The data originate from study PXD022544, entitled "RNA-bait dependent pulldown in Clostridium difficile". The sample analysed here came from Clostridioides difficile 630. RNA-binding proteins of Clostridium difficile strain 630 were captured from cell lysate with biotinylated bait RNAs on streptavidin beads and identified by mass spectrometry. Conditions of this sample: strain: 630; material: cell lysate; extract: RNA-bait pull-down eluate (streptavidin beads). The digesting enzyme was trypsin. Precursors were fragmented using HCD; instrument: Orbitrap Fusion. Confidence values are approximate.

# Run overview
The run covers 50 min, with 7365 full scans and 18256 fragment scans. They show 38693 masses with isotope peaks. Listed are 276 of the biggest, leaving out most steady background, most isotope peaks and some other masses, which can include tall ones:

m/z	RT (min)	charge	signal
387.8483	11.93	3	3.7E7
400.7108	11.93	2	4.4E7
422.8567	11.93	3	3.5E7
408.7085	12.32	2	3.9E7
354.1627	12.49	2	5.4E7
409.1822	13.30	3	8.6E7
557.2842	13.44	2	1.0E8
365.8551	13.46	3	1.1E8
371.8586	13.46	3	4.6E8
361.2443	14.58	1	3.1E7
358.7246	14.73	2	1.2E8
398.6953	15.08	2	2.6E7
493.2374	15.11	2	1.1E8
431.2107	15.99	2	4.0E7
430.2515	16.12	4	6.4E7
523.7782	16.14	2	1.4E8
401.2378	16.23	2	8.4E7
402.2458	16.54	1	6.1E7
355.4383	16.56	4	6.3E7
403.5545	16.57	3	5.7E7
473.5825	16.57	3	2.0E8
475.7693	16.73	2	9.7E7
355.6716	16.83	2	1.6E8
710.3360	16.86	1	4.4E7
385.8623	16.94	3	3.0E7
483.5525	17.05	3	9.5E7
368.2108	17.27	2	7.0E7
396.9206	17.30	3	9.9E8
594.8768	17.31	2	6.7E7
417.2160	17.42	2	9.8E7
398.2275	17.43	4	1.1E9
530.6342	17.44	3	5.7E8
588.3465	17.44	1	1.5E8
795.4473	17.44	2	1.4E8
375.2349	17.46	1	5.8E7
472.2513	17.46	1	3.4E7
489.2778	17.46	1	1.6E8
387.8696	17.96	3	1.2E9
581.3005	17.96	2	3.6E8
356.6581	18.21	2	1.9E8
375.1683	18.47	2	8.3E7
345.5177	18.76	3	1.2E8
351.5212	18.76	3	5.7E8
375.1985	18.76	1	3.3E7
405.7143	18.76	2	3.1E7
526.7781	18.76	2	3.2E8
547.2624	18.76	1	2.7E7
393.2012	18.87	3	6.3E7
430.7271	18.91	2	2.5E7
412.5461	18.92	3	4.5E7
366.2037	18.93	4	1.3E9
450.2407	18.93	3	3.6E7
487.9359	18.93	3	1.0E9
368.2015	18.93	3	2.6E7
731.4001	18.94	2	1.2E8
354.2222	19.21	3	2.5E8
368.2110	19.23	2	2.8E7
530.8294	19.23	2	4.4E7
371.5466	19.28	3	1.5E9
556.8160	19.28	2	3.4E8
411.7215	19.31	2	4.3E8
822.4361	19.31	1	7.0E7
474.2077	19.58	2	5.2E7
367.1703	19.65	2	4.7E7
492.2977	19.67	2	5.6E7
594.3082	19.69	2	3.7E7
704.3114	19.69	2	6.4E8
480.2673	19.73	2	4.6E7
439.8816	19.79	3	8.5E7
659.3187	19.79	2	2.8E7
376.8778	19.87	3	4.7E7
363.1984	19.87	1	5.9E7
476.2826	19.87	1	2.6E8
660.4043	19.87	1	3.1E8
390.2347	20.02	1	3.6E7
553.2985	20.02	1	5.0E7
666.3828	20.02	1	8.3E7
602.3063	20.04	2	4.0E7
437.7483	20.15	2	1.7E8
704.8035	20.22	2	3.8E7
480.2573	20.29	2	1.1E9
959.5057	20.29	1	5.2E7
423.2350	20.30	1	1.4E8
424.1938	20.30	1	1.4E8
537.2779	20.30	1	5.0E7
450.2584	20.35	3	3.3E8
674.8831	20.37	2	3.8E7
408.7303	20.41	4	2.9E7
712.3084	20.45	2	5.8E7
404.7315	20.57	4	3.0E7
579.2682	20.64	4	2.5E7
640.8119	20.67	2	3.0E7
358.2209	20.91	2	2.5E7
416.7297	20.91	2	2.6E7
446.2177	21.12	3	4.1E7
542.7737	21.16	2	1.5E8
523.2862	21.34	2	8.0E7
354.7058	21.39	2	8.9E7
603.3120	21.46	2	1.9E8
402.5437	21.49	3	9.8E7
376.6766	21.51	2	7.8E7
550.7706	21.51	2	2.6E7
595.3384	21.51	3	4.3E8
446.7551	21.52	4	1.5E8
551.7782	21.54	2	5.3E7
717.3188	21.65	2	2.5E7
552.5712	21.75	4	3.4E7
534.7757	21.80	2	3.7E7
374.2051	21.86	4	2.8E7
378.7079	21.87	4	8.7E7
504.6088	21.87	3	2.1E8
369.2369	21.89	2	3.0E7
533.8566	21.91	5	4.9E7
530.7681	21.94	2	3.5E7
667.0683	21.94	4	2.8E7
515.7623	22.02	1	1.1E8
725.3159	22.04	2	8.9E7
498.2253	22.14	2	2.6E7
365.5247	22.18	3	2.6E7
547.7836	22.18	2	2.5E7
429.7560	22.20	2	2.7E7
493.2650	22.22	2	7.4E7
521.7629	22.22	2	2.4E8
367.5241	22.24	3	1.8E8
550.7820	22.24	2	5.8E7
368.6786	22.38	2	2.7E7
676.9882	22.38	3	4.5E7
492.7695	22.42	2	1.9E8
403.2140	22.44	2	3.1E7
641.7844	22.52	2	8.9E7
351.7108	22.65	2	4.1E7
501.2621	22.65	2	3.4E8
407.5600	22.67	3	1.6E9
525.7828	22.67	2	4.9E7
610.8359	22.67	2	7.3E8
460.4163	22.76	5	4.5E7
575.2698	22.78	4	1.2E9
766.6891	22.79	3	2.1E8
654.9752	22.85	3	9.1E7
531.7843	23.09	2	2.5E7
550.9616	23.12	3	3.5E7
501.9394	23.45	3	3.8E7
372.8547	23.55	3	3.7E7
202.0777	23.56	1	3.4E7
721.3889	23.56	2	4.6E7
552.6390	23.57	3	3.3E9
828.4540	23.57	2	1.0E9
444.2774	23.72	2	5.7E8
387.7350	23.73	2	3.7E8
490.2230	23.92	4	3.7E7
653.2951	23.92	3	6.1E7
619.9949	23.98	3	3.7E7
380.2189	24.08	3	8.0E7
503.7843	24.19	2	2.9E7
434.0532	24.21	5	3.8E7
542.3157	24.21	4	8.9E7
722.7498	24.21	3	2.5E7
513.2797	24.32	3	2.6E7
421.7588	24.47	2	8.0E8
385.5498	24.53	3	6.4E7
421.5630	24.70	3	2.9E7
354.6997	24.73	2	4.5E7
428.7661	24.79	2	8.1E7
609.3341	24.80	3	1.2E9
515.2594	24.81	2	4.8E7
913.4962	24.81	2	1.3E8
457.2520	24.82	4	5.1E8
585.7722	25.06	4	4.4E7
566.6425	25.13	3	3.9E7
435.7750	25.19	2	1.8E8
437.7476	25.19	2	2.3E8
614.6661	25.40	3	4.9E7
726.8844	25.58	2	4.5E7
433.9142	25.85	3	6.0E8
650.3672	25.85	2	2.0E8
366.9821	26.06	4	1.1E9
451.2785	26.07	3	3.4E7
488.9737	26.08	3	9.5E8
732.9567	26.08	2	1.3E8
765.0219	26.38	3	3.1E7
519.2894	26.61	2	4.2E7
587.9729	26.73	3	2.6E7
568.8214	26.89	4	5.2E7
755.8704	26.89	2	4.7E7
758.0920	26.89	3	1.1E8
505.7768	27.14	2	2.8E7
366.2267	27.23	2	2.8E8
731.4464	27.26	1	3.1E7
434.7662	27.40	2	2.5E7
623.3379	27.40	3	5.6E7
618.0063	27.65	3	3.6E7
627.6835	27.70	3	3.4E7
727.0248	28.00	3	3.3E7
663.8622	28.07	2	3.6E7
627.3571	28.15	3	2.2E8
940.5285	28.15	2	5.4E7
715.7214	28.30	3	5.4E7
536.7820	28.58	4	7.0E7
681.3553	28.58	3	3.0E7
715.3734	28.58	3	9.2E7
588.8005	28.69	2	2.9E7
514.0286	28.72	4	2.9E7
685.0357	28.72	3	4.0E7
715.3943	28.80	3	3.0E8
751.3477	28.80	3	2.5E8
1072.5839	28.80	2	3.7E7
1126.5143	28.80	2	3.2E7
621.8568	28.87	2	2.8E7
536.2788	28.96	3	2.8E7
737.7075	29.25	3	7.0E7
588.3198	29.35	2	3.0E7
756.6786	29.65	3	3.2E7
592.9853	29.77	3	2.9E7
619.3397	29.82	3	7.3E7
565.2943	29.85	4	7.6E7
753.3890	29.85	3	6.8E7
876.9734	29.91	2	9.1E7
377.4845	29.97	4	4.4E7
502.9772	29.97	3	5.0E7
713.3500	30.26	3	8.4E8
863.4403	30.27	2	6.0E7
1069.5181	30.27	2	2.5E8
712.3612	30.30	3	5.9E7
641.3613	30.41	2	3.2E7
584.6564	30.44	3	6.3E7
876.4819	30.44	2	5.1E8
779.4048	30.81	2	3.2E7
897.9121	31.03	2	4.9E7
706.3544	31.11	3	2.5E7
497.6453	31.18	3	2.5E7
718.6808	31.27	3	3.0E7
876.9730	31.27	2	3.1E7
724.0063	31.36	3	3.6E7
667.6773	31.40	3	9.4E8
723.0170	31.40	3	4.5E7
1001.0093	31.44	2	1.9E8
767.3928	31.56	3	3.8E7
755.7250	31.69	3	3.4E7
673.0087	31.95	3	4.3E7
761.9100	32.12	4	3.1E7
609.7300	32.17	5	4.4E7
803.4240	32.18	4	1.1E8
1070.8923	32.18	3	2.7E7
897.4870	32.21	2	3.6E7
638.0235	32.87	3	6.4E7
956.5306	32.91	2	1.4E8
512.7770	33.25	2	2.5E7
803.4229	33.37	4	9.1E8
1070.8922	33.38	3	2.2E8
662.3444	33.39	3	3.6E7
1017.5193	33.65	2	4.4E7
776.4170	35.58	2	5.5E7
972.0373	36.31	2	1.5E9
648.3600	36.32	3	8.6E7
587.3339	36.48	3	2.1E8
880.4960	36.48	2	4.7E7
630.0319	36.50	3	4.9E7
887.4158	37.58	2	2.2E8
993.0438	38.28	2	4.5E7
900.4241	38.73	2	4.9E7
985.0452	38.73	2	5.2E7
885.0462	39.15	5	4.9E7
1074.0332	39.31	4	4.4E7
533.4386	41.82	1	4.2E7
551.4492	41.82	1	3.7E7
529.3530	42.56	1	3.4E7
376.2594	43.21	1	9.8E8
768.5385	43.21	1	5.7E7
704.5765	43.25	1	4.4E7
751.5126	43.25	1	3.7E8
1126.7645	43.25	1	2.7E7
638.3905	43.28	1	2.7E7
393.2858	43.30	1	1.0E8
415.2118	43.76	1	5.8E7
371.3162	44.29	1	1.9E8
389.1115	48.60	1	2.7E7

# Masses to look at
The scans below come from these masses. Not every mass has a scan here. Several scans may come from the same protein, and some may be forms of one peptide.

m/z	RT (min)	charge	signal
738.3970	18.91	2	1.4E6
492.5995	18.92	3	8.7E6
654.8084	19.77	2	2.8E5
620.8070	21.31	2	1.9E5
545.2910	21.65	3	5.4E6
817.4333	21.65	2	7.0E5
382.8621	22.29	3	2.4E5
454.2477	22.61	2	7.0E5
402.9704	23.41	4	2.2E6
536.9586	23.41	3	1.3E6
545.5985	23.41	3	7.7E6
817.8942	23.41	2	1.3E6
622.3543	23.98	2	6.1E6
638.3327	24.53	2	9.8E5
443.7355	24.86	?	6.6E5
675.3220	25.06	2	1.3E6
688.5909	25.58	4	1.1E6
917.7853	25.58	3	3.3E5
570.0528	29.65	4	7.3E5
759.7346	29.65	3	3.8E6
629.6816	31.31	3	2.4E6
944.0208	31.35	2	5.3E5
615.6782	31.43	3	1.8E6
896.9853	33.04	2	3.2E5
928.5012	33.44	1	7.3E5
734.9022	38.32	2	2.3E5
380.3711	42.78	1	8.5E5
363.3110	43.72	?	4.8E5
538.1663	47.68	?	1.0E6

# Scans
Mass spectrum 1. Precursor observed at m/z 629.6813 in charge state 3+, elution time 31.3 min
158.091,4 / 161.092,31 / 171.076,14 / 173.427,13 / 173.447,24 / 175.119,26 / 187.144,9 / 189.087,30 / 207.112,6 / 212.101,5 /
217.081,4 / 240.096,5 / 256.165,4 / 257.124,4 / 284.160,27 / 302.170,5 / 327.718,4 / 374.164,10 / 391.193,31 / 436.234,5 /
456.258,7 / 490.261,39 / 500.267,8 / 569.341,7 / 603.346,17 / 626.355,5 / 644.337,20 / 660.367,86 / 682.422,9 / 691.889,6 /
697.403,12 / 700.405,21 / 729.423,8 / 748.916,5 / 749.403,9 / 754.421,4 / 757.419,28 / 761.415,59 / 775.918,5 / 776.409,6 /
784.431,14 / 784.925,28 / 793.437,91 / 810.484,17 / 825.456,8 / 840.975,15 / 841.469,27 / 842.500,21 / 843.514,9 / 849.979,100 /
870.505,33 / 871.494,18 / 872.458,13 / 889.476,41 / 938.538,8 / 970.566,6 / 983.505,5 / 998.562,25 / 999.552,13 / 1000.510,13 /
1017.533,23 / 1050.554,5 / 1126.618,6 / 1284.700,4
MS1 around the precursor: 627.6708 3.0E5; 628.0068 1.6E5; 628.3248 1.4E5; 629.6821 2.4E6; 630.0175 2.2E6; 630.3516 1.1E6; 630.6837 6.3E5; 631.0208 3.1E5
Annotation: 175.119: y1 | 391.193: y3 | 490.261: y4 | 603.346: y5 | 660.367: y6 | 761.415: y7 | 889.476: y8 | 1017.533: y9 | 700.405: y12 2+ | 793.437: y14 2+ | 849.979: y15 2+ | 189.087: b2 | 302.170: b3 | 644.337: b6 | 757.419: b7 | 870.505: b8 | 998.562: b9 | 1126.618: b10 | 1284.700: b12 | 158.091: y1-NH3 | 374.164: y3-NH3 | 436.234: y8-H2O 2+ | 1000.510: y9-NH3 | 500.267: y9-H2O 2+ | 691.889: y12-NH3 2+ | 749.403: y13-NH3 2+ | 784.431: y14-H2O 2+ | 784.925: y14-NH3 2+ | 840.975: y15-H2O 2+ | 841.469: y15-NH3 2+ | 171.076: b2-H2O | 284.160: b3-H2O | 161.092: a2 | 729.423: a7 | 970.566: a9 | 217.081: int. SE | 257.124: int. QQ | 456.258: int. LADR
Match: STLADRLIQQTGLVSER - high

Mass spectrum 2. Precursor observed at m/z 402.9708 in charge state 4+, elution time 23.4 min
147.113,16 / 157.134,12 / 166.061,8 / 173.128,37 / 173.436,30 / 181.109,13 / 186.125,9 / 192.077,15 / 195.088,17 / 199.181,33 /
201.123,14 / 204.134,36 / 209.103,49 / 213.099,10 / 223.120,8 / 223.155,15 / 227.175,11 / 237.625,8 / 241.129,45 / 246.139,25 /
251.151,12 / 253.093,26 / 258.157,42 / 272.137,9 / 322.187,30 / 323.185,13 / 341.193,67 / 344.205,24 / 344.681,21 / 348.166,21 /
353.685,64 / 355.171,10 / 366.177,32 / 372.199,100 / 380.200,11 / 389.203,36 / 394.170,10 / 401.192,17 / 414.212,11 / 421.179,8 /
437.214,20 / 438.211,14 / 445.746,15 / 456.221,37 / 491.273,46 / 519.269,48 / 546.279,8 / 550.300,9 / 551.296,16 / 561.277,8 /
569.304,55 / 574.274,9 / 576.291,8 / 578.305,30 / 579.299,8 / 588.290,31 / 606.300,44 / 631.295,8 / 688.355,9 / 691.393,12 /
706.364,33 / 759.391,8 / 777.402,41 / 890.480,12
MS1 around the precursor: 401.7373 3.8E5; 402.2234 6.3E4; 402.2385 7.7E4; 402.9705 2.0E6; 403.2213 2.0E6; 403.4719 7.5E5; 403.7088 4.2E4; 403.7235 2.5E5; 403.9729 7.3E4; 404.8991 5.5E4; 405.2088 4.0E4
Annotation: 147.113: y1 | 204.134: y2 | 341.193: y3 | 456.221: y4 | 569.304: y5 | 706.364: y6 | 353.685: y6 2+ | 777.402: y7 | 389.203: y7 2+ | 890.480: y8 | 445.746: y8 2+ | 258.157: b2 | 372.199: b3 | 519.269: b4 | 606.300: b5 | 186.125: y2-H2O | 323.185: y3-H2O | 438.211: y4-H2O | 551.296: y5-H2O | 688.355: y6-H2O | 344.681: y6-H2O 2+ | 759.391: y7-H2O | 380.200: y7-H2O 2+ | 241.129: b2-NH3 | 355.171: b3-NH3 | 588.290: b5-H2O | 344.205: a3 | 491.273: a4 | 578.305: a5 | 173.128: int. SI-CO | 181.109: int. AH-CO | 195.088: int. HG | 199.181: int. II-CO | 201.123: int. SI | 209.103: int. AH | 223.155: int. HI-CO | 227.175: int. II | 251.151: int. HI | 253.093: int. DH | 322.187: int. IAH | 366.177: int. HID | 437.214: int. AHID
Match: TRNFSIIAHIDHGK - high

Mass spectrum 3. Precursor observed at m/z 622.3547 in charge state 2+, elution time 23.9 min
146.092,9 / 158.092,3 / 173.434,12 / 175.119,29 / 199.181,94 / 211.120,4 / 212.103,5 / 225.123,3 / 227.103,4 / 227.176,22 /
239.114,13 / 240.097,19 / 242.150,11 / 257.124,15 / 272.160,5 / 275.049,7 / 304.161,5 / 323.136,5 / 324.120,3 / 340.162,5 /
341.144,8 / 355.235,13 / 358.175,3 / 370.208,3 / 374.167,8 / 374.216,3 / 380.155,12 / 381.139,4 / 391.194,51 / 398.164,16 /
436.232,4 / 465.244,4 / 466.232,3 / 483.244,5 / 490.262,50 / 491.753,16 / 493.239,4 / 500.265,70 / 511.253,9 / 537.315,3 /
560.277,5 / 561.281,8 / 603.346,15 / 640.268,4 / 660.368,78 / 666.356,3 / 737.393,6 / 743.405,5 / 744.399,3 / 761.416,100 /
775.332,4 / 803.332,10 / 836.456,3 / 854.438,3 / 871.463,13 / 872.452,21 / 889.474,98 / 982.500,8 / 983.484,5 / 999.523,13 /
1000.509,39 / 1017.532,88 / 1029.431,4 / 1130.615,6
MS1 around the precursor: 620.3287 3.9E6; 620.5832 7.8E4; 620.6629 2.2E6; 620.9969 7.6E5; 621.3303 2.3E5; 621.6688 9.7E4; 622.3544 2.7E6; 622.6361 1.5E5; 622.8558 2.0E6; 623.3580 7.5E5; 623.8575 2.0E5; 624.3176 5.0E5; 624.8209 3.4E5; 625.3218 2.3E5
Relative to scan 1, the neutral mass is about 643.33 Da lighter. Shared peaks include scan 1's y1, y3, y4, y5, y6, y7, y8 and y9. Shifted by that mass: that scan's b8 to 227.176 (b2 here), b9 to 355.235 (b3 here).
Annotation: 175.119: y1 | 304.161: y2 | 391.194: y3 | 490.262: y4 | 603.346: y5 | 660.368: y6 | 761.416: y7 | 889.474: y8 | 1017.532: y9 | 1130.615: y10 | 227.176: b2 | 355.235: b3 | 158.092: y1-NH3 | 374.167: y3-NH3 | 743.405: y7-H2O | 871.463: y8-H2O | 872.452: y8-NH3 | 436.232: y8-H2O 2+ | 999.523: y9-H2O | 1000.509: y9-NH3 | 500.265: y9-H2O 2+ | 199.181: a2 | 242.150: int. IQ | 257.124: int. QQ | 272.160: int. TGL | 340.162: int. QQT-H2O | 358.175: int. QQT | 370.208: int. IQQ
Match: LIQQTGLVSER - high

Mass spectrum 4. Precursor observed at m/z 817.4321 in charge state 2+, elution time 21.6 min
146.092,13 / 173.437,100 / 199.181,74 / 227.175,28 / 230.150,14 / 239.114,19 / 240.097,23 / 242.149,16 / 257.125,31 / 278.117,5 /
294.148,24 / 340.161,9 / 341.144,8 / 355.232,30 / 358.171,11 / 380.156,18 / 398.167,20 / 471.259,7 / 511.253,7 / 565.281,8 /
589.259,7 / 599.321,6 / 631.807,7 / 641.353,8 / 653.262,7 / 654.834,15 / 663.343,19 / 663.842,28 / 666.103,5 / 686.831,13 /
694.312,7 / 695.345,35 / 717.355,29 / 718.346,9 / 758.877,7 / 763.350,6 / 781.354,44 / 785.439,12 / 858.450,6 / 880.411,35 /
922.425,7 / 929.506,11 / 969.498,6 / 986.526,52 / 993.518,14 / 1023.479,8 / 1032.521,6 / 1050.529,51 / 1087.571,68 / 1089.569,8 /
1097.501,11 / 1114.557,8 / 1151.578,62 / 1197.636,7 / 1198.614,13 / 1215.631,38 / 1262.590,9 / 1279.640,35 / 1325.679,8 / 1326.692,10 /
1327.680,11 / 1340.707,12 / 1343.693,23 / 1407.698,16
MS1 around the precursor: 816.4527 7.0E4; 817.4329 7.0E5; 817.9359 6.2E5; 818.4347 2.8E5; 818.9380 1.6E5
Compared with scan 3, this peptide measures about 390.15 Da heavier. Recurring here: scan 3's b2 and b3. Shifted by that mass: that scan's y1 to 565.281 (y4 here), y2 to 694.312 (y5 here), y3 to 781.354 (y6 here), y4 to 880.411 (y7 here), y5 to 993.518 (y8 here).
Annotation: 294.148: y2 | 565.281: y4 | 694.312: y5 | 781.354: y6 | 880.411: y7 | 993.518: y8 | 1050.529: y9 | 1151.578: y10 | 1279.640: y11 | 1407.698: y12 | 227.175: b2 | 355.232: b3 | 641.353: b6 | 1340.707: b12 | 230.150: y2-CH4SO | 717.355: y6-CH4SO | 763.350: y6-H2O | 929.506: y8-CH4SO | 986.526: y9-CH4SO | 1032.521: y9-H2O | 1087.571: y10-CH4SO | 1215.631: y11-CH4SO | 1262.590: y11-NH3 | 631.807: y11-NH3 2+ | 1343.693: y12-CH4SO | 695.345: y12-H2O 2+ | 199.181: a2 | 785.439: parent-CH4SO 2+ | 242.149: int. IQ | 257.125: int. QQ | 340.161: int. QQT-H2O | 358.171: int. QQT | 471.259: int. IQQT
Match: LIQQTGLVSERDM[Oxidation]K - high

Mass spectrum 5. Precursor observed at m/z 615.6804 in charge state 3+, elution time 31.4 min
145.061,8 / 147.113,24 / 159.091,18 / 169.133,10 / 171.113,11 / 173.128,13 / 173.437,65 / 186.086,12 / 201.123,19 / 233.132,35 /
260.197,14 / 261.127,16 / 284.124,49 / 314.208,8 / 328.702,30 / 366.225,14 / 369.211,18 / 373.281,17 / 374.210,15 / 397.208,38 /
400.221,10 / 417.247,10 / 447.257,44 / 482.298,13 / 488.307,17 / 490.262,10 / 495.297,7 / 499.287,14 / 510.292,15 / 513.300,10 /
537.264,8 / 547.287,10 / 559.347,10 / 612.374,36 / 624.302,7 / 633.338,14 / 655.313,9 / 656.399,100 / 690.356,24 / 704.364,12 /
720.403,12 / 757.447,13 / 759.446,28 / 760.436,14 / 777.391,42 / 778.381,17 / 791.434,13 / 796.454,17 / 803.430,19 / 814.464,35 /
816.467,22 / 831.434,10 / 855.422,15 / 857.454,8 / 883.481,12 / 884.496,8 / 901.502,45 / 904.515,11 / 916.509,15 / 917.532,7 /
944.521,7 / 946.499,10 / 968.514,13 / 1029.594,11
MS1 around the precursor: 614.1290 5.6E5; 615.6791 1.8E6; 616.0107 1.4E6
Annotation: 147.113: y1 | 260.197: y2 | 373.281: y3 | 488.307: y4 | 559.347: y5 | 656.399: y6 | 328.702: y6 2+ | 757.447: y7 | 814.464: y8 | 901.502: y9 | 171.113: b2 | 513.300: b5 | 612.374: b6 | 759.446: b7 | 816.467: b8 | 944.521: b9 | 796.454: y8-H2O | 883.481: y9-H2O | 857.454: y17-H2O 2+ | 495.297: b5-H2O | 400.221: b8-NH3 2+ | 284.124: int. PAD | 397.208: int. PADL | 510.292: int. PADLL
Match: IGVKDVFGQSGTPADLLK - fairly high

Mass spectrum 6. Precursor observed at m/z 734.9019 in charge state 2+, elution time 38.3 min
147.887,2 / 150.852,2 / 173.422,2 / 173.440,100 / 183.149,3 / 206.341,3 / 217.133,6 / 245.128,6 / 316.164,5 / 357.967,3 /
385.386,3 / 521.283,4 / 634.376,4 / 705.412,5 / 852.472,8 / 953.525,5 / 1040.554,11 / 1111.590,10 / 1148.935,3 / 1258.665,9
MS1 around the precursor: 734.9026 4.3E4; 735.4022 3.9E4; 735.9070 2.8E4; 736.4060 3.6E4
Annotation: 521.283: y5 | 634.376: y6 | 705.412: y7 | 852.472: y8 | 953.525: y9 | 1040.554: y10 | 1111.590: y11 | 1258.665: y12 | 183.149: a2 | 316.164: int. PFA
Match: IPFASTFAIFAAGR - high

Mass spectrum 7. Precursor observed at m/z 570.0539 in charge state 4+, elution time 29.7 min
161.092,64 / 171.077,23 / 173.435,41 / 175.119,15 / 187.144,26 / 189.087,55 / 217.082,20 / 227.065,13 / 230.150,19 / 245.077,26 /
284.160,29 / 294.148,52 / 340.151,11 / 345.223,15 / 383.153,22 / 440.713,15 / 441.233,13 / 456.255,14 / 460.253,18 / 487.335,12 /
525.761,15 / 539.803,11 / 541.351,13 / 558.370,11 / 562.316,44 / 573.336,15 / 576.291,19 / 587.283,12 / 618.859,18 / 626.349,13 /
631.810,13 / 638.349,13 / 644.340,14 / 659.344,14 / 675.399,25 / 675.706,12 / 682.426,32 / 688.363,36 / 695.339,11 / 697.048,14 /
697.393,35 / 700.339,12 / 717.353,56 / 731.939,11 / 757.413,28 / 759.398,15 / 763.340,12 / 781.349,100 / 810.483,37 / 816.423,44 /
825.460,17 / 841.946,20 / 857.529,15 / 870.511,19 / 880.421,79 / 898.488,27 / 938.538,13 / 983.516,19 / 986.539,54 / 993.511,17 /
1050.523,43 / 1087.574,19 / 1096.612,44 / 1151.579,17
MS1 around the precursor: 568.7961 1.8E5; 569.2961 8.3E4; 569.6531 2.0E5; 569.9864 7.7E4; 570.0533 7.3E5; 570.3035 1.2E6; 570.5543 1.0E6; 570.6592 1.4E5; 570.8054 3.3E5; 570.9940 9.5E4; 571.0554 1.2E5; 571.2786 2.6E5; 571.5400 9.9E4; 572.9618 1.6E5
Relative to scan 4, the neutral mass is about 643.34 Da heavier. Recurring here: that scan's y2, y6, y7, y8, y9 and y10. Shifted by that mass: scan 4's b2 to 870.511 (b8 here).
Annotation: 294.148: y2 | 781.349: y6 | 880.421: y7 | 440.713: y7 2+ | 993.511: y8 | 1050.523: y9 | 525.761: y9 2+ | 1151.579: y10 | 576.291: y10 2+ | 659.344: y17 3+ | 697.048: y18 3+ | 189.087: b2 | 644.340: b6 | 757.413: b7 | 870.511: b8 | 230.150: y2-CH4SO | 717.353: y6-CH4SO | 763.340: y6-H2O | 816.423: y7-CH4SO | 1087.574: y10-CH4SO | 631.810: y11-NH3 2+ | 695.339: y12-H2O 2+ | 171.077: b2-H2O | 284.160: b3-H2O | 983.516: b18-H2O 2+ | 161.092: a2 | 217.082: int. SE | 456.255: int. LADR
Match: STLADRLIQQTGLVSERDM[Oxidation]K - high

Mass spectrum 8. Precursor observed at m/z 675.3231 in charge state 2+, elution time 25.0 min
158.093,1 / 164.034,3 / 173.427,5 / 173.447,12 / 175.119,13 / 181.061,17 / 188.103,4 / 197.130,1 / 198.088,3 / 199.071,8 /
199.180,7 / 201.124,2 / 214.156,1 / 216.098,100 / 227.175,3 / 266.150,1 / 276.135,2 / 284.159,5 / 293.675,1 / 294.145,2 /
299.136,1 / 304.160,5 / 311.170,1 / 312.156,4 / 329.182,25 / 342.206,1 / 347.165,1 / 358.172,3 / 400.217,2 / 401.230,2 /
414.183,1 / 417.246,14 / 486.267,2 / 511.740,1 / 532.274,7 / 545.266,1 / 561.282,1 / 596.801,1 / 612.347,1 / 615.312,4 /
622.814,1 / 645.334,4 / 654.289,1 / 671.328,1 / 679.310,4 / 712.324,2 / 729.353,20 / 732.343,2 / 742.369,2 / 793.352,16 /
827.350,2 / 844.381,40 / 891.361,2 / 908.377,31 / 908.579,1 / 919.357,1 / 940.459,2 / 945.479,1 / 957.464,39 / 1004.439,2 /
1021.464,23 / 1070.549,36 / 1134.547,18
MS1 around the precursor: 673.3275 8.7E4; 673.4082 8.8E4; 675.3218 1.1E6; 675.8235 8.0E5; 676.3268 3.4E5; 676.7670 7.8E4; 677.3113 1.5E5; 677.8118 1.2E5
Annotation: 175.119: y1 | 304.160: y2 | 417.246: y3 | 532.274: y4 | 679.310: y5 | 793.352: y6 | 908.377: y7 | 1021.464: y8 | 1134.547: y9 | 216.098: b2 | 329.182: b3 | 158.093: y1-NH3 | 400.217: y3-NH3 | 615.312: y5-CH4SO | 729.353: y6-CH4SO | 844.381: y7-CH4SO | 957.464: y8-CH4SO | 1004.439: y8-NH3 | 1070.549: y9-CH4SO | 198.088: b2-H2O | 199.071: b2-NH3 | 311.170: b3-H2O | 312.156: b3-NH3 | 188.103: a2 | 199.180: int. LL-CO | 227.175: int. LL
Match: SQLLDNM[Oxidation]DLER - high

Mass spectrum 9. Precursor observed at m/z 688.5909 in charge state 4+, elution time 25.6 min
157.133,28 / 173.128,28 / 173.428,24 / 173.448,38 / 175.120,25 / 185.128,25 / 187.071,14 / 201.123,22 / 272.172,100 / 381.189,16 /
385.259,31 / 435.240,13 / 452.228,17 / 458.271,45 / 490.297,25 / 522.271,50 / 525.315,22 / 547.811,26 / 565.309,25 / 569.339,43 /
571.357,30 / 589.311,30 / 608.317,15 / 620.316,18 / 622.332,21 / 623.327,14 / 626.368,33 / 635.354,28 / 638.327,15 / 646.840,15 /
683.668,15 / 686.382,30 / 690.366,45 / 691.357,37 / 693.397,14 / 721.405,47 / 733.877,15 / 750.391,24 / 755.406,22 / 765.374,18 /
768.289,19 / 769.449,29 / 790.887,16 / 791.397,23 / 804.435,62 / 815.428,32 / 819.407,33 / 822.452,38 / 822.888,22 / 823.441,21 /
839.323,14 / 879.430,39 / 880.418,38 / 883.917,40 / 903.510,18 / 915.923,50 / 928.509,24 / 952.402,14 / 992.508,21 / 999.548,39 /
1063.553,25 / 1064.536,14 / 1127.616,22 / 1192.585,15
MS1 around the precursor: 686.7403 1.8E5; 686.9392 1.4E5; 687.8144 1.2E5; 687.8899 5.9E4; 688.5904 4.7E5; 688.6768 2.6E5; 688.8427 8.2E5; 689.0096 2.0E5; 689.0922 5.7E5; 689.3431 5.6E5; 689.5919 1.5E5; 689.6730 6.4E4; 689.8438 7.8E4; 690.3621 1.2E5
Annotation: 175.120: y1 | 435.240: y3 | 522.271: y4 | 635.354: y5 | 750.391: y6 | 879.430: y7 | 992.508: y8 | 1063.553: y9 | 765.374: y14 2+ | 822.888: y15 2+ | 915.923: y17 2+ | 185.128: b2 | 565.309: b6 | 622.332: b7 | 721.405: b8 | 822.452: b9 | 880.418: b19 2+ | 458.271: y4-CH4SO | 571.357: y5-CH4SO | 686.382: y6-CH4SO | 815.428: y7-CH4SO | 928.509: y8-CH4SO | 999.548: y9-CH4SO | 1127.616: y10-CH4SO | 790.887: y15-CH4SO 2+ | 883.917: y17-CH4SO 2+ | 804.435: b9-H2O | 903.510: b10-H2O | 157.133: a2 | 381.189: int. AATH
Match: IAATHAGVTVGEDGGSHQAIEDISLM[Oxidation]R - high

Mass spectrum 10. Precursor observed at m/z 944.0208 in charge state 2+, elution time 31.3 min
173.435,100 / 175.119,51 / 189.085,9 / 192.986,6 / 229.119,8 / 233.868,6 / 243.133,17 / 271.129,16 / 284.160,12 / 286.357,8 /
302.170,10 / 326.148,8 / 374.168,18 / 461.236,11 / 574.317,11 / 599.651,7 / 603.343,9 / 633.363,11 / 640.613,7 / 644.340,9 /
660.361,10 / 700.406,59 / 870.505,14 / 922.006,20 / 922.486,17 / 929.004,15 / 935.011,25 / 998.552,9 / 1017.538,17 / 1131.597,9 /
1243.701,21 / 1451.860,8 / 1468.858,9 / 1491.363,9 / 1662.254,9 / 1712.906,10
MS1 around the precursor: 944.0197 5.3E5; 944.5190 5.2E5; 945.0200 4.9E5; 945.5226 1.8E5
Same neutral mass as scan 1, at another charge and at about the same time. The peaks in common include scan 1's b6, b8, b9, y1, y5, y6, y9 and y12 2+.
Annotation: 175.119: y1 | 603.343: y5 | 660.361: y6 | 1017.538: y9 | 1243.701: y11 | 700.406: y12 2+ | 189.085: b2 | 302.170: b3 | 644.340: b6 | 870.505: b8 | 998.552: b9 | 1712.906: b16 | 374.168: y3-NH3 | 284.160: b3-H2O | 935.011: parent-H2O 2+
Match: STLADRLIQQTGLVSER - high

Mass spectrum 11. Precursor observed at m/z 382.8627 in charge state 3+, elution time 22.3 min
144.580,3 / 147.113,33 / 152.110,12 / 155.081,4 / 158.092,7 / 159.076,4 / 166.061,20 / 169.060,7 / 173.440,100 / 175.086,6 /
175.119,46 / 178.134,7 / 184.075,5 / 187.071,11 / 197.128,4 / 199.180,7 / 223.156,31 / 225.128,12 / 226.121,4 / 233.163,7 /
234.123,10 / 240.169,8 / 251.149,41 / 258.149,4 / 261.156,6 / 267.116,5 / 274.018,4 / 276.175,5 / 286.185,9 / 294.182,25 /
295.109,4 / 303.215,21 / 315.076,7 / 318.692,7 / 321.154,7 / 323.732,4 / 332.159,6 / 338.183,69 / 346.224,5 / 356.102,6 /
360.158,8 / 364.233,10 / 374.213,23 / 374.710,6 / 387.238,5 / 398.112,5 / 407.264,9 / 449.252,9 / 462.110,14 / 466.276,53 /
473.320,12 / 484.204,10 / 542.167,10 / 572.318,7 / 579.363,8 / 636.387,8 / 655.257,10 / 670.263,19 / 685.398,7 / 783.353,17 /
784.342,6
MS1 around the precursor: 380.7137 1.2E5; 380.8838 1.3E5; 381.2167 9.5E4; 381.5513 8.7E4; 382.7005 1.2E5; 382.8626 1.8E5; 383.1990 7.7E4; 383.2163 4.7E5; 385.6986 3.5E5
Annotation: -
Match: unassigned

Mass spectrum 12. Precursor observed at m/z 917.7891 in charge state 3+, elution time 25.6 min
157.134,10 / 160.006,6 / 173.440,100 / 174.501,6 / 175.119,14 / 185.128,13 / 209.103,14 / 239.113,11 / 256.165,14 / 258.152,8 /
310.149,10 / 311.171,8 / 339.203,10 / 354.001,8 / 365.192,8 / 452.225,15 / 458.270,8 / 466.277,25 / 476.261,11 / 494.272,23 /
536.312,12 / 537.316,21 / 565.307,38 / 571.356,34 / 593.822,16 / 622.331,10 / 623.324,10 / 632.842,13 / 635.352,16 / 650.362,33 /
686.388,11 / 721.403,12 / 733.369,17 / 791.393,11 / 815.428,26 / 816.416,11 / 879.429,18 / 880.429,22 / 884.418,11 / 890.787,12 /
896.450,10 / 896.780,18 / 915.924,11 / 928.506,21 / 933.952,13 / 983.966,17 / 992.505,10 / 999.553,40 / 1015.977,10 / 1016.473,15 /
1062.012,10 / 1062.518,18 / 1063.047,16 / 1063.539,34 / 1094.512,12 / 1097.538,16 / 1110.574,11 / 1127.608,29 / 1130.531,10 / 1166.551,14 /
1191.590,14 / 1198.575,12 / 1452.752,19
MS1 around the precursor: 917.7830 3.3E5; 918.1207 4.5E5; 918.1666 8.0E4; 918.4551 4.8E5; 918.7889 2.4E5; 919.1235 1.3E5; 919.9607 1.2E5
The same neutral mass as scan 9, in a different charge state and at about the same time. Recurring here: scan 9's b8, b19 2+, y1, y5, y7, y8, y9 and y17 2+.
Annotation: 175.119: y1 | 635.352: y5 | 879.429: y7 | 992.505: y8 | 1063.539: y9 | 1191.590: y10 | 915.924: y17 2+ | 1015.977: y19 2+ | 185.128: b2 | 256.165: b3 | 494.272: b5 | 565.307: b6 | 622.331: b7 | 721.403: b8 | 880.429: b19 2+ | 458.270: y4-CH4SO | 571.356: y5-CH4SO | 815.428: y7-CH4SO | 928.506: y8-CH4SO | 999.553: y9-CH4SO | 1127.608: y10-CH4SO | 339.203: b4-H2O | 476.261: b5-H2O | 157.134: a2 | 466.277: a5 | 537.316: a6 | 896.450: parent-CH4SO 3+ | 310.149: int. ATH | 365.192: int. HAGV | 896.780: parent-CH4SO 3+ isotope | 1016.473: y19 2+ isotope
Match: IAATHAGVTVGEDGGSHQAIEDISLM[Oxidation]R - fairly high

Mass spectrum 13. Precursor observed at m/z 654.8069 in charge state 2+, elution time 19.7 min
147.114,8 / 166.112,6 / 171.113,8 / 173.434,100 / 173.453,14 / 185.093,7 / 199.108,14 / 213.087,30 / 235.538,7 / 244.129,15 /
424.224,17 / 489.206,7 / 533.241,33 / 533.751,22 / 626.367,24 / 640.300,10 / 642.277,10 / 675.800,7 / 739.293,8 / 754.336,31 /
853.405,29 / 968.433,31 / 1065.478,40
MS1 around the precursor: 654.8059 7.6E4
Annotation: 147.114: y1 | 424.224: y3 | 640.300: y5 | 754.336: y6 | 853.405: y7 | 968.433: y8 | 1065.478: y9 | 533.241: y9 2+ | 244.129: b3 | 171.113: int. TP-CO | 185.093: int. PD-CO | 199.108: int. TP | 213.087: int. PD | 642.277: int. PDVNSE
Match: AATPDVNSENYK - high

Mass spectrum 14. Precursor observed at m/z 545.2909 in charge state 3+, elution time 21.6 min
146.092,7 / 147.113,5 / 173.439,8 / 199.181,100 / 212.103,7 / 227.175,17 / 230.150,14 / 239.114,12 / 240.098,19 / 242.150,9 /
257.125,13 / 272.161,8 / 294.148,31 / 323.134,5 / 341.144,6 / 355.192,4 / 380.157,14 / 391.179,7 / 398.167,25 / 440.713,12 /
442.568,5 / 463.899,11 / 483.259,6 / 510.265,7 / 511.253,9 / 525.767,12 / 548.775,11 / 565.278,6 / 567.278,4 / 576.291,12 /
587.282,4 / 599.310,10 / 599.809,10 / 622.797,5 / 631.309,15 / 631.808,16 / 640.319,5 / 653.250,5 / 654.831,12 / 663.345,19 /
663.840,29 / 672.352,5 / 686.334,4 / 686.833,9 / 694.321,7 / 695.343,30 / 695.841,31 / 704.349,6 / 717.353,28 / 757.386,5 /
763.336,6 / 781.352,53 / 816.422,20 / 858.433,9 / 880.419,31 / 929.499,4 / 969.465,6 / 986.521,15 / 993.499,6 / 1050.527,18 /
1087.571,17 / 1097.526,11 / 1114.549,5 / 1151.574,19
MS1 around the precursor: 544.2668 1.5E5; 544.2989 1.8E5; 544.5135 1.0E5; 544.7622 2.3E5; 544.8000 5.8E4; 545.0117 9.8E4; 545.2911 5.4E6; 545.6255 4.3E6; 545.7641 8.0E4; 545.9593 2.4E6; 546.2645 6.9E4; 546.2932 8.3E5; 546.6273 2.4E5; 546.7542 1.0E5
Same neutral mass as scan 4, at another charge and at about the same time. The peaks in common include that scan's y2, y4, y5, y6, y7, y8, y9 and y10.
Annotation: 147.113: y1 | 294.148: y2 | 565.278: y4 | 694.321: y5 | 781.352: y6 | 391.179: y6 2+ | 880.419: y7 | 440.713: y7 2+ | 993.499: y8 | 1050.527: y9 | 525.767: y9 2+ | 1151.574: y10 | 576.291: y10 2+ | 640.319: y11 2+ | 704.349: y12 2+ | 227.175: b2 | 230.150: y2-CH4SO | 717.353: y6-CH4SO | 763.336: y6-H2O | 816.422: y7-CH4SO | 986.521: y9-CH4SO | 1087.571: y10-CH4SO | 631.309: y11-H2O 2+ | 631.808: y11-NH3 2+ | 672.352: y12-CH4SO 2+ | 695.343: y12-H2O 2+ | 695.841: y12-NH3 2+ | 199.181: a2 | 242.150: int. IQ | 257.125: int. QQ | 272.161: int. TGL
Match: LIQQTGLVSERDM[Oxidation]K - high

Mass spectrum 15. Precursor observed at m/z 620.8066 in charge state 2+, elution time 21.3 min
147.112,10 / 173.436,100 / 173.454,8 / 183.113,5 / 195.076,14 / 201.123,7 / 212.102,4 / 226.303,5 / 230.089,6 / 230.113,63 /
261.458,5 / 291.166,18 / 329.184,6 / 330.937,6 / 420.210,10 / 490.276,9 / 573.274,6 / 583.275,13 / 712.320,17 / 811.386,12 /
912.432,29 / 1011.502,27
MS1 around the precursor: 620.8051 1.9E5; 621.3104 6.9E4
Annotation: 147.112: y1 | 291.166: y3 | 420.210: y4 | 583.275: y5 | 712.320: y6 | 811.386: y7 | 912.432: y8 | 1011.502: y9 | 230.113: b2 | 329.184: b3 | 212.102: b2-H2O | 183.113: int. VT-H2O | 201.123: int. VT
Match: TQVTVEYEGSK - high

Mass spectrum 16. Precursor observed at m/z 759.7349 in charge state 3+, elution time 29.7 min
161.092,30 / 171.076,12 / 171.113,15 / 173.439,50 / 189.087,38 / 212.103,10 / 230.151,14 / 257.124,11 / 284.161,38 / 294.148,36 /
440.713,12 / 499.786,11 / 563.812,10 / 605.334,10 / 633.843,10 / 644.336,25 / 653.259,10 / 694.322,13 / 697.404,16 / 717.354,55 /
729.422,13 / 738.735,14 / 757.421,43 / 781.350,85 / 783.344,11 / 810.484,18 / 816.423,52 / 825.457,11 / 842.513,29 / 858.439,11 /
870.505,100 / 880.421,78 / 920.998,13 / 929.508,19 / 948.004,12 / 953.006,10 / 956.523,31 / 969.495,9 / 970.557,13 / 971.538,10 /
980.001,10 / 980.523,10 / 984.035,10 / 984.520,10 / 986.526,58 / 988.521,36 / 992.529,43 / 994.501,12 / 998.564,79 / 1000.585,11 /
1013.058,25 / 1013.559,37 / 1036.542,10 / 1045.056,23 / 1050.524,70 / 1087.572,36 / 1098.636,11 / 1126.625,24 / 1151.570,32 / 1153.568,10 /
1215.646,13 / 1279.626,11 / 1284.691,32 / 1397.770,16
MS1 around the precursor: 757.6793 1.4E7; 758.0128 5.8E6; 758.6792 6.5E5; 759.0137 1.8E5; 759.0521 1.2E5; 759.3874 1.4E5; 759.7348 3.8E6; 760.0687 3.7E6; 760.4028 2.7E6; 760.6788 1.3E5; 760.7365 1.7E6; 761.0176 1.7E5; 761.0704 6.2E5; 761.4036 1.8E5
The same neutral mass as scan 7, at another charge and at about the same time. Shared peaks include scan 7's b7, b8, y2, y6, y7, y7 2+, y9 and y10.
Annotation: 294.148: y2 | 694.322: y5 | 781.350: y6 | 880.421: y7 | 440.713: y7 2+ | 1050.524: y9 | 1151.570: y10 | 1279.626: y11 | 953.006: y16 2+ | 988.521: y17 2+ | 1045.056: y18 2+ | 189.087: b2 | 644.336: b6 | 757.421: b7 | 870.505: b8 | 998.564: b9 | 499.786: b9 2+ | 1126.625: b10 | 563.812: b10 2+ | 1284.691: b12 | 1397.770: b13 | 992.529: b18 2+ | 230.151: y2-CH4SO | 717.354: y6-CH4SO | 816.423: y7-CH4SO | 929.508: y8-CH4SO | 986.526: y9-CH4SO | 1087.572: y10-CH4SO | 920.998: y16-CH4SO 2+ | 980.001: y17-NH3 2+ | 1013.058: y18-CH4SO 2+ | 1036.542: y18-NH3 2+ | 171.076: b2-H2O | 284.161: b3-H2O | 605.334: b11-H2O 2+ | 633.843: b12-H2O 2+ | 161.092: a2 | 729.422: a7 | 842.513: a8 | 171.113: int. GL | 257.124: int. QQ | 1013.559: y18-CH4SO 2+ isotope
Match: STLADRLIQQTGLVSERDM[Oxidation]K - high

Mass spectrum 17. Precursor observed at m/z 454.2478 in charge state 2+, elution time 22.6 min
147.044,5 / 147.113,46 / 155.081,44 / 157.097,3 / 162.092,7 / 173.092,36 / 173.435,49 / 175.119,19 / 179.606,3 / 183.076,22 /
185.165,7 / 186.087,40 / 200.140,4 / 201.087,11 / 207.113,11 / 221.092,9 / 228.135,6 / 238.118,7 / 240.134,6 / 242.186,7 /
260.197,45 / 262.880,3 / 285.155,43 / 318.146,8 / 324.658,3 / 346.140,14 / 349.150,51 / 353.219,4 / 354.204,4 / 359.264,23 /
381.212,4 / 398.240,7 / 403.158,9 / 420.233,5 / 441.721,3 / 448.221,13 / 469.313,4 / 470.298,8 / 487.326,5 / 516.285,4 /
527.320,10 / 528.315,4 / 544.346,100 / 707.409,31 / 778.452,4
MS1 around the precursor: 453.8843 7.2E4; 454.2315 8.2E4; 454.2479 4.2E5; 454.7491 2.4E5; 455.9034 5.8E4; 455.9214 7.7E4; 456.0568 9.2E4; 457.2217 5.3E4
Annotation: 147.113: y1 | 260.197: y2 | 359.264: y3 | 487.326: y4 | 544.346: y5 | 707.409: y6 | 354.204: y6 2+ | 778.452: y7 | 201.087: b2 | 242.186: y2-H2O | 469.313: y4-H2O | 470.298: y4-NH3 | 527.320: y5-NH3 | 381.212: y7-NH3 2+ | 183.076: b2-H2O | 346.140: b3-H2O | 403.158: b4-H2O | 173.092: a2 | 186.087: int. GQ | 200.140: int. QV-CO | 221.092: int. YG | 228.135: int. QV | 285.155: int. GQV | 349.150: int. YGQ | 398.240: int. GQVL | 448.221: int. YGQV
Match: EAYGQVLK - high

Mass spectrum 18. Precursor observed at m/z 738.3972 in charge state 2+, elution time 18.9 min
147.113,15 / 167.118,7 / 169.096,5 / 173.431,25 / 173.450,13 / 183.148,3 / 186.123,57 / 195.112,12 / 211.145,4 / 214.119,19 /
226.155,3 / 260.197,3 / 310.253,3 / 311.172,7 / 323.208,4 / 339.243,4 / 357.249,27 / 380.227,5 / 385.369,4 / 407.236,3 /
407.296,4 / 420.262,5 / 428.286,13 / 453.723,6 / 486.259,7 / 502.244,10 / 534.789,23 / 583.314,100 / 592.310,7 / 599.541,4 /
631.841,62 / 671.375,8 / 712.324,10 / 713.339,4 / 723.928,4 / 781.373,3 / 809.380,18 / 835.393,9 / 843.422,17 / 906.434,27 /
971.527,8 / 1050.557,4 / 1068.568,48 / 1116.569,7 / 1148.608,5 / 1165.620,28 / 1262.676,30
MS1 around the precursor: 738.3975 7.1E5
Annotation: 147.113: y1 | 260.197: y2 | 357.249: y3 | 428.286: y4 | 671.375: y6 | 843.422: y8 | 486.259: y9 2+ | 1068.568: y10 | 534.789: y10 2+ | 1165.620: y11 | 583.314: y11 2+ | 1262.676: y12 | 631.841: y12 2+ | 214.119: b2 | 311.172: b3 | 1050.557: y10-H2O | 186.123: a2 | 167.118: int. PP-CO | 169.096: int. AP | 183.148: int. PL-CO | 195.112: int. PP | 211.145: int. PL | 226.155: int. PK | 323.208: int. PPK | 380.227: int. PPKG | 420.262: int. PPPK | 592.310: int. PPPKGD
Match: NVPPPKGDNEAPLK - high

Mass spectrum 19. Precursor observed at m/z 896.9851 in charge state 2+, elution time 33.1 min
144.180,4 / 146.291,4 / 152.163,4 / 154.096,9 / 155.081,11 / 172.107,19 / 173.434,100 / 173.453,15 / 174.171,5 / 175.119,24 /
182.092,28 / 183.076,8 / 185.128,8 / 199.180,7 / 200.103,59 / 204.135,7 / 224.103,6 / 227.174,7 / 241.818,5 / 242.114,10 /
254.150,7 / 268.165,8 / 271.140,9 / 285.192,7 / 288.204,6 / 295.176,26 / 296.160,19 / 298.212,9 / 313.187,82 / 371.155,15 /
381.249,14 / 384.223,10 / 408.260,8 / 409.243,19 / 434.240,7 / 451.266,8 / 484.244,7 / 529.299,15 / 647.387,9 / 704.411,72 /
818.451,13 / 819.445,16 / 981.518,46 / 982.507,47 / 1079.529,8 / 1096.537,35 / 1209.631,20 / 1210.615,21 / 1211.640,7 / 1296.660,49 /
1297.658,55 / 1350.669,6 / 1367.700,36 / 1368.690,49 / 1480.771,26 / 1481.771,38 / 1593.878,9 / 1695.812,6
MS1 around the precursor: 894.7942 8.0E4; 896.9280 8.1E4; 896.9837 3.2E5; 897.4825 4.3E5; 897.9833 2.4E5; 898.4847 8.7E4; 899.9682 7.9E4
Annotation: 175.119: y1 | 288.204: y2 | 451.266: y3 | 647.387: y5 | 704.411: y6 | 818.451: y7 | 981.518: y8 | 1096.537: y9 | 1209.631: y10 | 1296.660: y11 | 1367.700: y12 | 1480.771: y13 | 1593.878: y14 | 200.103: b2 | 313.187: b3 | 434.240: y3-NH3 | 1079.529: y9-NH3 | 1350.669: y12-NH3 | 182.092: b2-H2O | 183.076: b2-NH3 | 295.176: b3-H2O | 296.160: b3-NH3 | 408.260: b4-H2O | 409.243: b4-NH3 | 172.107: a2 | 285.192: a3 | 155.081: int. GP | 185.128: int. AI | 199.180: int. IL-CO | 227.174: int. IL | 254.150: int. GPV | 298.212: int. AIL | 1297.658: y11 isotope | 1481.771: y13 isotope
Match: QAILASIDYNGPVYIR - high

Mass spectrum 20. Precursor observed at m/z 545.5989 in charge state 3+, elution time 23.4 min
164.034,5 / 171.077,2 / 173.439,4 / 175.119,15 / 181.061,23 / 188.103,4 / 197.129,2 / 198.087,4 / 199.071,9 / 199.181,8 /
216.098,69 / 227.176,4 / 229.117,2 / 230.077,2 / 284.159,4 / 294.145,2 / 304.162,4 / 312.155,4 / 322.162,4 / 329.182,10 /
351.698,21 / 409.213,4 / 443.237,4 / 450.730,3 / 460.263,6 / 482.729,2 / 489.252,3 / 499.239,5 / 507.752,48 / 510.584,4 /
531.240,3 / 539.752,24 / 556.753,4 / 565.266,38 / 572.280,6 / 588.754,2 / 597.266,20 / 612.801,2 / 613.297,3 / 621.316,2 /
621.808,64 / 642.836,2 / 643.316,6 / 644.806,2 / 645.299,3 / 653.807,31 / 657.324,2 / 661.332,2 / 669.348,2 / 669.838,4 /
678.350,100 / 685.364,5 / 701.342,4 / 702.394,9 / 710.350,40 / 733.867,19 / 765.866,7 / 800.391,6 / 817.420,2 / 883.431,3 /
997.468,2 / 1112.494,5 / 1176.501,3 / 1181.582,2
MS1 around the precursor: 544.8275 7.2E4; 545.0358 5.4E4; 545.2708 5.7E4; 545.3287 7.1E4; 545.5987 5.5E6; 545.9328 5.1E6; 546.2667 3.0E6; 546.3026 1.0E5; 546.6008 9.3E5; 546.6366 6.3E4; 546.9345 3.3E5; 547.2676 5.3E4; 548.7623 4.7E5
Compared with scan 8, this peptide measures about 285.14 Da heavier. Shared peaks include that scan's b2, b3, y1 and y2. Moved by the same mass: scan 8's y3 to 702.394 (y5 here), y4 to 817.420 (y6 here).
Annotation: 175.119: y1 | 304.162: y2 | 460.263: y3 | 702.394: y5 | 351.698: y5 2+ | 817.420: y6 | 409.213: y6 2+ | 482.729: y7 2+ | 539.752: y8 2+ | 597.266: y9 2+ | 653.807: y10 2+ | 710.350: y11 2+ | 216.098: b2 | 329.182: b3 | 443.237: y3-NH3 | 572.280: y4-NH3 | 685.364: y5-NH3 | 800.391: y6-NH3 | 450.730: y7-CH4SO 2+ | 507.752: y8-CH4SO 2+ | 531.240: y8-NH3 2+ | 1176.501: y9-NH3 | 565.266: y9-CH4SO 2+ | 588.754: y9-NH3 2+ | 621.808: y10-CH4SO 2+ | 644.806: y10-H2O 2+ | 645.299: y10-NH3 2+ | 678.350: y11-CH4SO 2+ | 701.342: y11-H2O 2+ | 765.866: y12-NH3 2+ | 198.087: b2-H2O | 199.071: b2-NH3 | 312.155: b3-NH3 | 188.103: a2 | 199.181: int. LL-CO | 227.176: int. LL | 229.117: int. LD | 230.077: int. DN
Match: SQLLDNM[Oxidation]DLERER - high

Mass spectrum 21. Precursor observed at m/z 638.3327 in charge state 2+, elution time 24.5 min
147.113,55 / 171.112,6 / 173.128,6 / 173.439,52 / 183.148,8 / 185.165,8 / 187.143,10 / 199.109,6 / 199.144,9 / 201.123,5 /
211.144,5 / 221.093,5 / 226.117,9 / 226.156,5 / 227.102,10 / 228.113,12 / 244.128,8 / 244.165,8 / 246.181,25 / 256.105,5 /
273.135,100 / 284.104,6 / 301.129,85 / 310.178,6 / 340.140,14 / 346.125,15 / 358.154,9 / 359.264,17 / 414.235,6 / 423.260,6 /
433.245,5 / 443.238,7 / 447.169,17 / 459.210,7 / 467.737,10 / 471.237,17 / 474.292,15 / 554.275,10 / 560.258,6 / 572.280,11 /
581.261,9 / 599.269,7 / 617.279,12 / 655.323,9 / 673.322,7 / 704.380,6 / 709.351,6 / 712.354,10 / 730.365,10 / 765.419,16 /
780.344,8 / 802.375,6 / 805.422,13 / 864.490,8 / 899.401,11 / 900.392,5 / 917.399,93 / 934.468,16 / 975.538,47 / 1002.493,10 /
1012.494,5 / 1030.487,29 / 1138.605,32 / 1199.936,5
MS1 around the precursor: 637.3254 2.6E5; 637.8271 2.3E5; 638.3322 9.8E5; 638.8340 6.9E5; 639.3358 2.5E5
Annotation: 147.113: y1 | 246.181: y2 | 359.264: y3 | 474.292: y4 | 704.380: y6 | 805.422: y7 | 975.538: y9 | 1138.605: y10 | 301.129: b2 | 358.154: b3 | 471.237: b4 | 572.280: b5 | 673.322: b6 | 802.375: b7 | 917.399: b8 | 459.210: b8 2+ | 1030.487: b9 | 340.140: b3-H2O | 554.275: b5-H2O | 655.323: b6-H2O | 899.401: b8-H2O | 273.135: a2 | 443.238: a4 | 1002.493: a9 | 171.112: int. GL | 221.093: int. YG | 346.125: int. TED | 447.169: int. TTED
Match: HYGLTTEDIVK - high

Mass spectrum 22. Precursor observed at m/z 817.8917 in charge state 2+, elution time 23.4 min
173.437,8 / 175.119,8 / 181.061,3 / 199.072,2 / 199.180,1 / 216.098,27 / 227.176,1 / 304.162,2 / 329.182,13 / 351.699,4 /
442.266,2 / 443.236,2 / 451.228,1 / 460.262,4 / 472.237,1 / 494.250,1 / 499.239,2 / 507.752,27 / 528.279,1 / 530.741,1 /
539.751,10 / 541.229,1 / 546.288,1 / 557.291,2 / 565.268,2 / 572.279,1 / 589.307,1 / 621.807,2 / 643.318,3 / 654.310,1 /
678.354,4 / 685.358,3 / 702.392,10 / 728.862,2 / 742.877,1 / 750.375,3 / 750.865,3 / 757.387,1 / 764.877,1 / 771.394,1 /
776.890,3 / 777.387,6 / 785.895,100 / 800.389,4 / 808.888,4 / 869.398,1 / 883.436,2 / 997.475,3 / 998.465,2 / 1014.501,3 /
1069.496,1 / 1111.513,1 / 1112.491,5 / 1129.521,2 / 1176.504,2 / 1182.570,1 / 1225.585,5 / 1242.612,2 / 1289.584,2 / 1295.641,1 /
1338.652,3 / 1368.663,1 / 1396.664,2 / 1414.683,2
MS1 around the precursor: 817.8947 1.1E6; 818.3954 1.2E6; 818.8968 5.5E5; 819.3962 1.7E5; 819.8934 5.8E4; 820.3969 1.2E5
The same neutral mass as scan 20, in a different charge state and at about the same time. Recurring here: that scan's b2, b3, y1, y2, y3, y5 and y8 2+.
Annotation: 175.119: y1 | 304.162: y2 | 460.262: y3 | 589.307: y4 | 702.392: y5 | 539.751: y8 2+ | 216.098: b2 | 329.182: b3 | 442.266: b4 | 557.291: b5 | 443.236: y3-NH3 | 572.279: y4-NH3 | 685.358: y5-NH3 | 800.389: y6-NH3 | 1014.501: y8-CH4SO | 507.752: y8-CH4SO 2+ | 530.741: y8-H2O 2+ | 1129.521: y9-CH4SO | 1176.504: y9-NH3 | 1242.612: y10-CH4SO | 1289.584: y10-NH3 | 199.072: b2-NH3 | 654.310: b6-NH3 | 869.398: b8-CH4SO | 1396.664: b12-CH4SO | 785.895: parent-CH4SO 2+ | 808.888: parent-H2O 2+ | 528.279: int. LERE
Match: SQLLDNM[Oxidation]DLERER - high

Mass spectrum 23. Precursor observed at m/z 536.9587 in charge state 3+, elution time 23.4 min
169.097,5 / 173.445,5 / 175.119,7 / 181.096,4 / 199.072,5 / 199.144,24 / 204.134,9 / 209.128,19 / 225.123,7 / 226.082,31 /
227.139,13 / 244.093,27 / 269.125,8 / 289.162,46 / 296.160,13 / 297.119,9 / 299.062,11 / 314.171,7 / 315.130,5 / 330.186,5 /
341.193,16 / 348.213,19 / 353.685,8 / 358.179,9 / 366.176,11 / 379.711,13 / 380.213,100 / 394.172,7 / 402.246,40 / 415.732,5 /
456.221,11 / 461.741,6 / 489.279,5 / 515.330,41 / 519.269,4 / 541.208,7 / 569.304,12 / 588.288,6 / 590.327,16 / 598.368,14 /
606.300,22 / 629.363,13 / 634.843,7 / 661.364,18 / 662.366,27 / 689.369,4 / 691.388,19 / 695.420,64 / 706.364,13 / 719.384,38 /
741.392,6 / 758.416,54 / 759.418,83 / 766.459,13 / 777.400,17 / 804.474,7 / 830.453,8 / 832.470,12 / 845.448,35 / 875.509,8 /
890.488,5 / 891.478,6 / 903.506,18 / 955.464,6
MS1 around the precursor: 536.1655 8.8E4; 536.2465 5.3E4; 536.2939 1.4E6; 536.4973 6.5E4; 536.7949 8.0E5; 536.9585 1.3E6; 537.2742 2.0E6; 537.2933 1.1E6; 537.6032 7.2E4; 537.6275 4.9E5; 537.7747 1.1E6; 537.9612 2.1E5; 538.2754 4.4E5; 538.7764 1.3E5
The same neutral mass as scan 2, in a different charge state and at about the same time. Recurring here: that scan's y2, y3, y4, y5, y6, y6 2+, y7 and y8.
Annotation: 204.134: y2 | 341.193: y3 | 456.221: y4 | 569.304: y5 | 706.364: y6 | 353.685: y6 2+ | 777.400: y7 | 890.488: y8 | 519.269: b4 | 606.300: b5 | 719.384: b6 | 832.470: b7 | 903.506: b8 | 634.843: b11 2+ | 588.288: b5-H2O | 691.388: a6 | 804.474: a7 | 875.509: a8
Match: TRNFSIIAHIDHGK - high
Another precursor seems to contribute: ENAPM[Oxidation]IIGGR, charge 2, m/z 537.27; its peaks: 175.119: y1 | 244.093: b2 | 289.162: y3 | 315.130: b3 | 402.246: y4 | 515.330: y5 | 662.366: y6 | 759.418: y7 | 830.453: y8

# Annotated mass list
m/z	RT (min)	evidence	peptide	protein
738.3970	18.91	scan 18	NVPPPKGDNEAPLK	lepA
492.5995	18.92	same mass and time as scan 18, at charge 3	NVPPPKGDNEAPLK	lepA
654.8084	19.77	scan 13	AATPDVNSENYK	tkt'
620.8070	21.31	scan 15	TQVTVEYEGSK	metK
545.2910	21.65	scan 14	LIQQTGLVSERDM[Oxidation]K	lepA
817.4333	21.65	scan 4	LIQQTGLVSERDM[Oxidation]K	lepA
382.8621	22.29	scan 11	unassigned	-
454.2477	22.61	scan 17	EAYGQVLK	tkt'
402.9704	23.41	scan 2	TRNFSIIAHIDHGK	lepA
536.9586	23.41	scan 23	TRNFSIIAHIDHGK	lepA
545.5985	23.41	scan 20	SQLLDNM[Oxidation]DLERER	lepA
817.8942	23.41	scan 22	SQLLDNM[Oxidation]DLERER	lepA
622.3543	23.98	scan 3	LIQQTGLVSER	lepA
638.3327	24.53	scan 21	HYGLTTEDIVK	tkt'
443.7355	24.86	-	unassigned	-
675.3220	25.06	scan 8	SQLLDNM[Oxidation]DLER	lepA
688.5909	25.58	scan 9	IAATHAGVTVGEDGGSHQAIEDISLM[Oxidation]R	tkt'
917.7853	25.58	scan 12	IAATHAGVTVGEDGGSHQAIEDISLM[Oxidation]R	tkt'
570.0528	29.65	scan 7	STLADRLIQQTGLVSERDM[Oxidation]K	lepA
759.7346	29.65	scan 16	STLADRLIQQTGLVSERDM[Oxidation]K	lepA
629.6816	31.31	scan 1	STLADRLIQQTGLVSER	lepA
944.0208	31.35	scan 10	STLADRLIQQTGLVSER	lepA
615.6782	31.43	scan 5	IGVKDVFGQSGTPADLLK	tkt'
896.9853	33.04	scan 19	QAILASIDYNGPVYIR	tkt'
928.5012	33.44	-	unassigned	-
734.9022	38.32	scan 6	IPFASTFAIFAAGR	tkt'
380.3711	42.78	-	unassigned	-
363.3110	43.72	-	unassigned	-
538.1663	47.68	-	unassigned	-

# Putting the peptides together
- Scans 1, 2, 3, 4, 7, 8, 10, 14, 16, 18, 20, 22 and 23: 8 peptides of Elongation factor 4 (lepA, Q182F4). These scans cover residues 8-54 and 183-196 of its 601 residues.
- Scans 5, 6, 9, 12, 13, 17, 19 and 21: 7 peptides of Transketolase, central and C-terminal (Sedoheptulose-7-phosphate:D-glyceraldehyde-3-phosphate glycolaldehydetransferase) (tkt', Q185J5). These scans cover residues 7-14, 69-82, 100-126, 144-159, 163-174 and 272-300 of its 306 residues.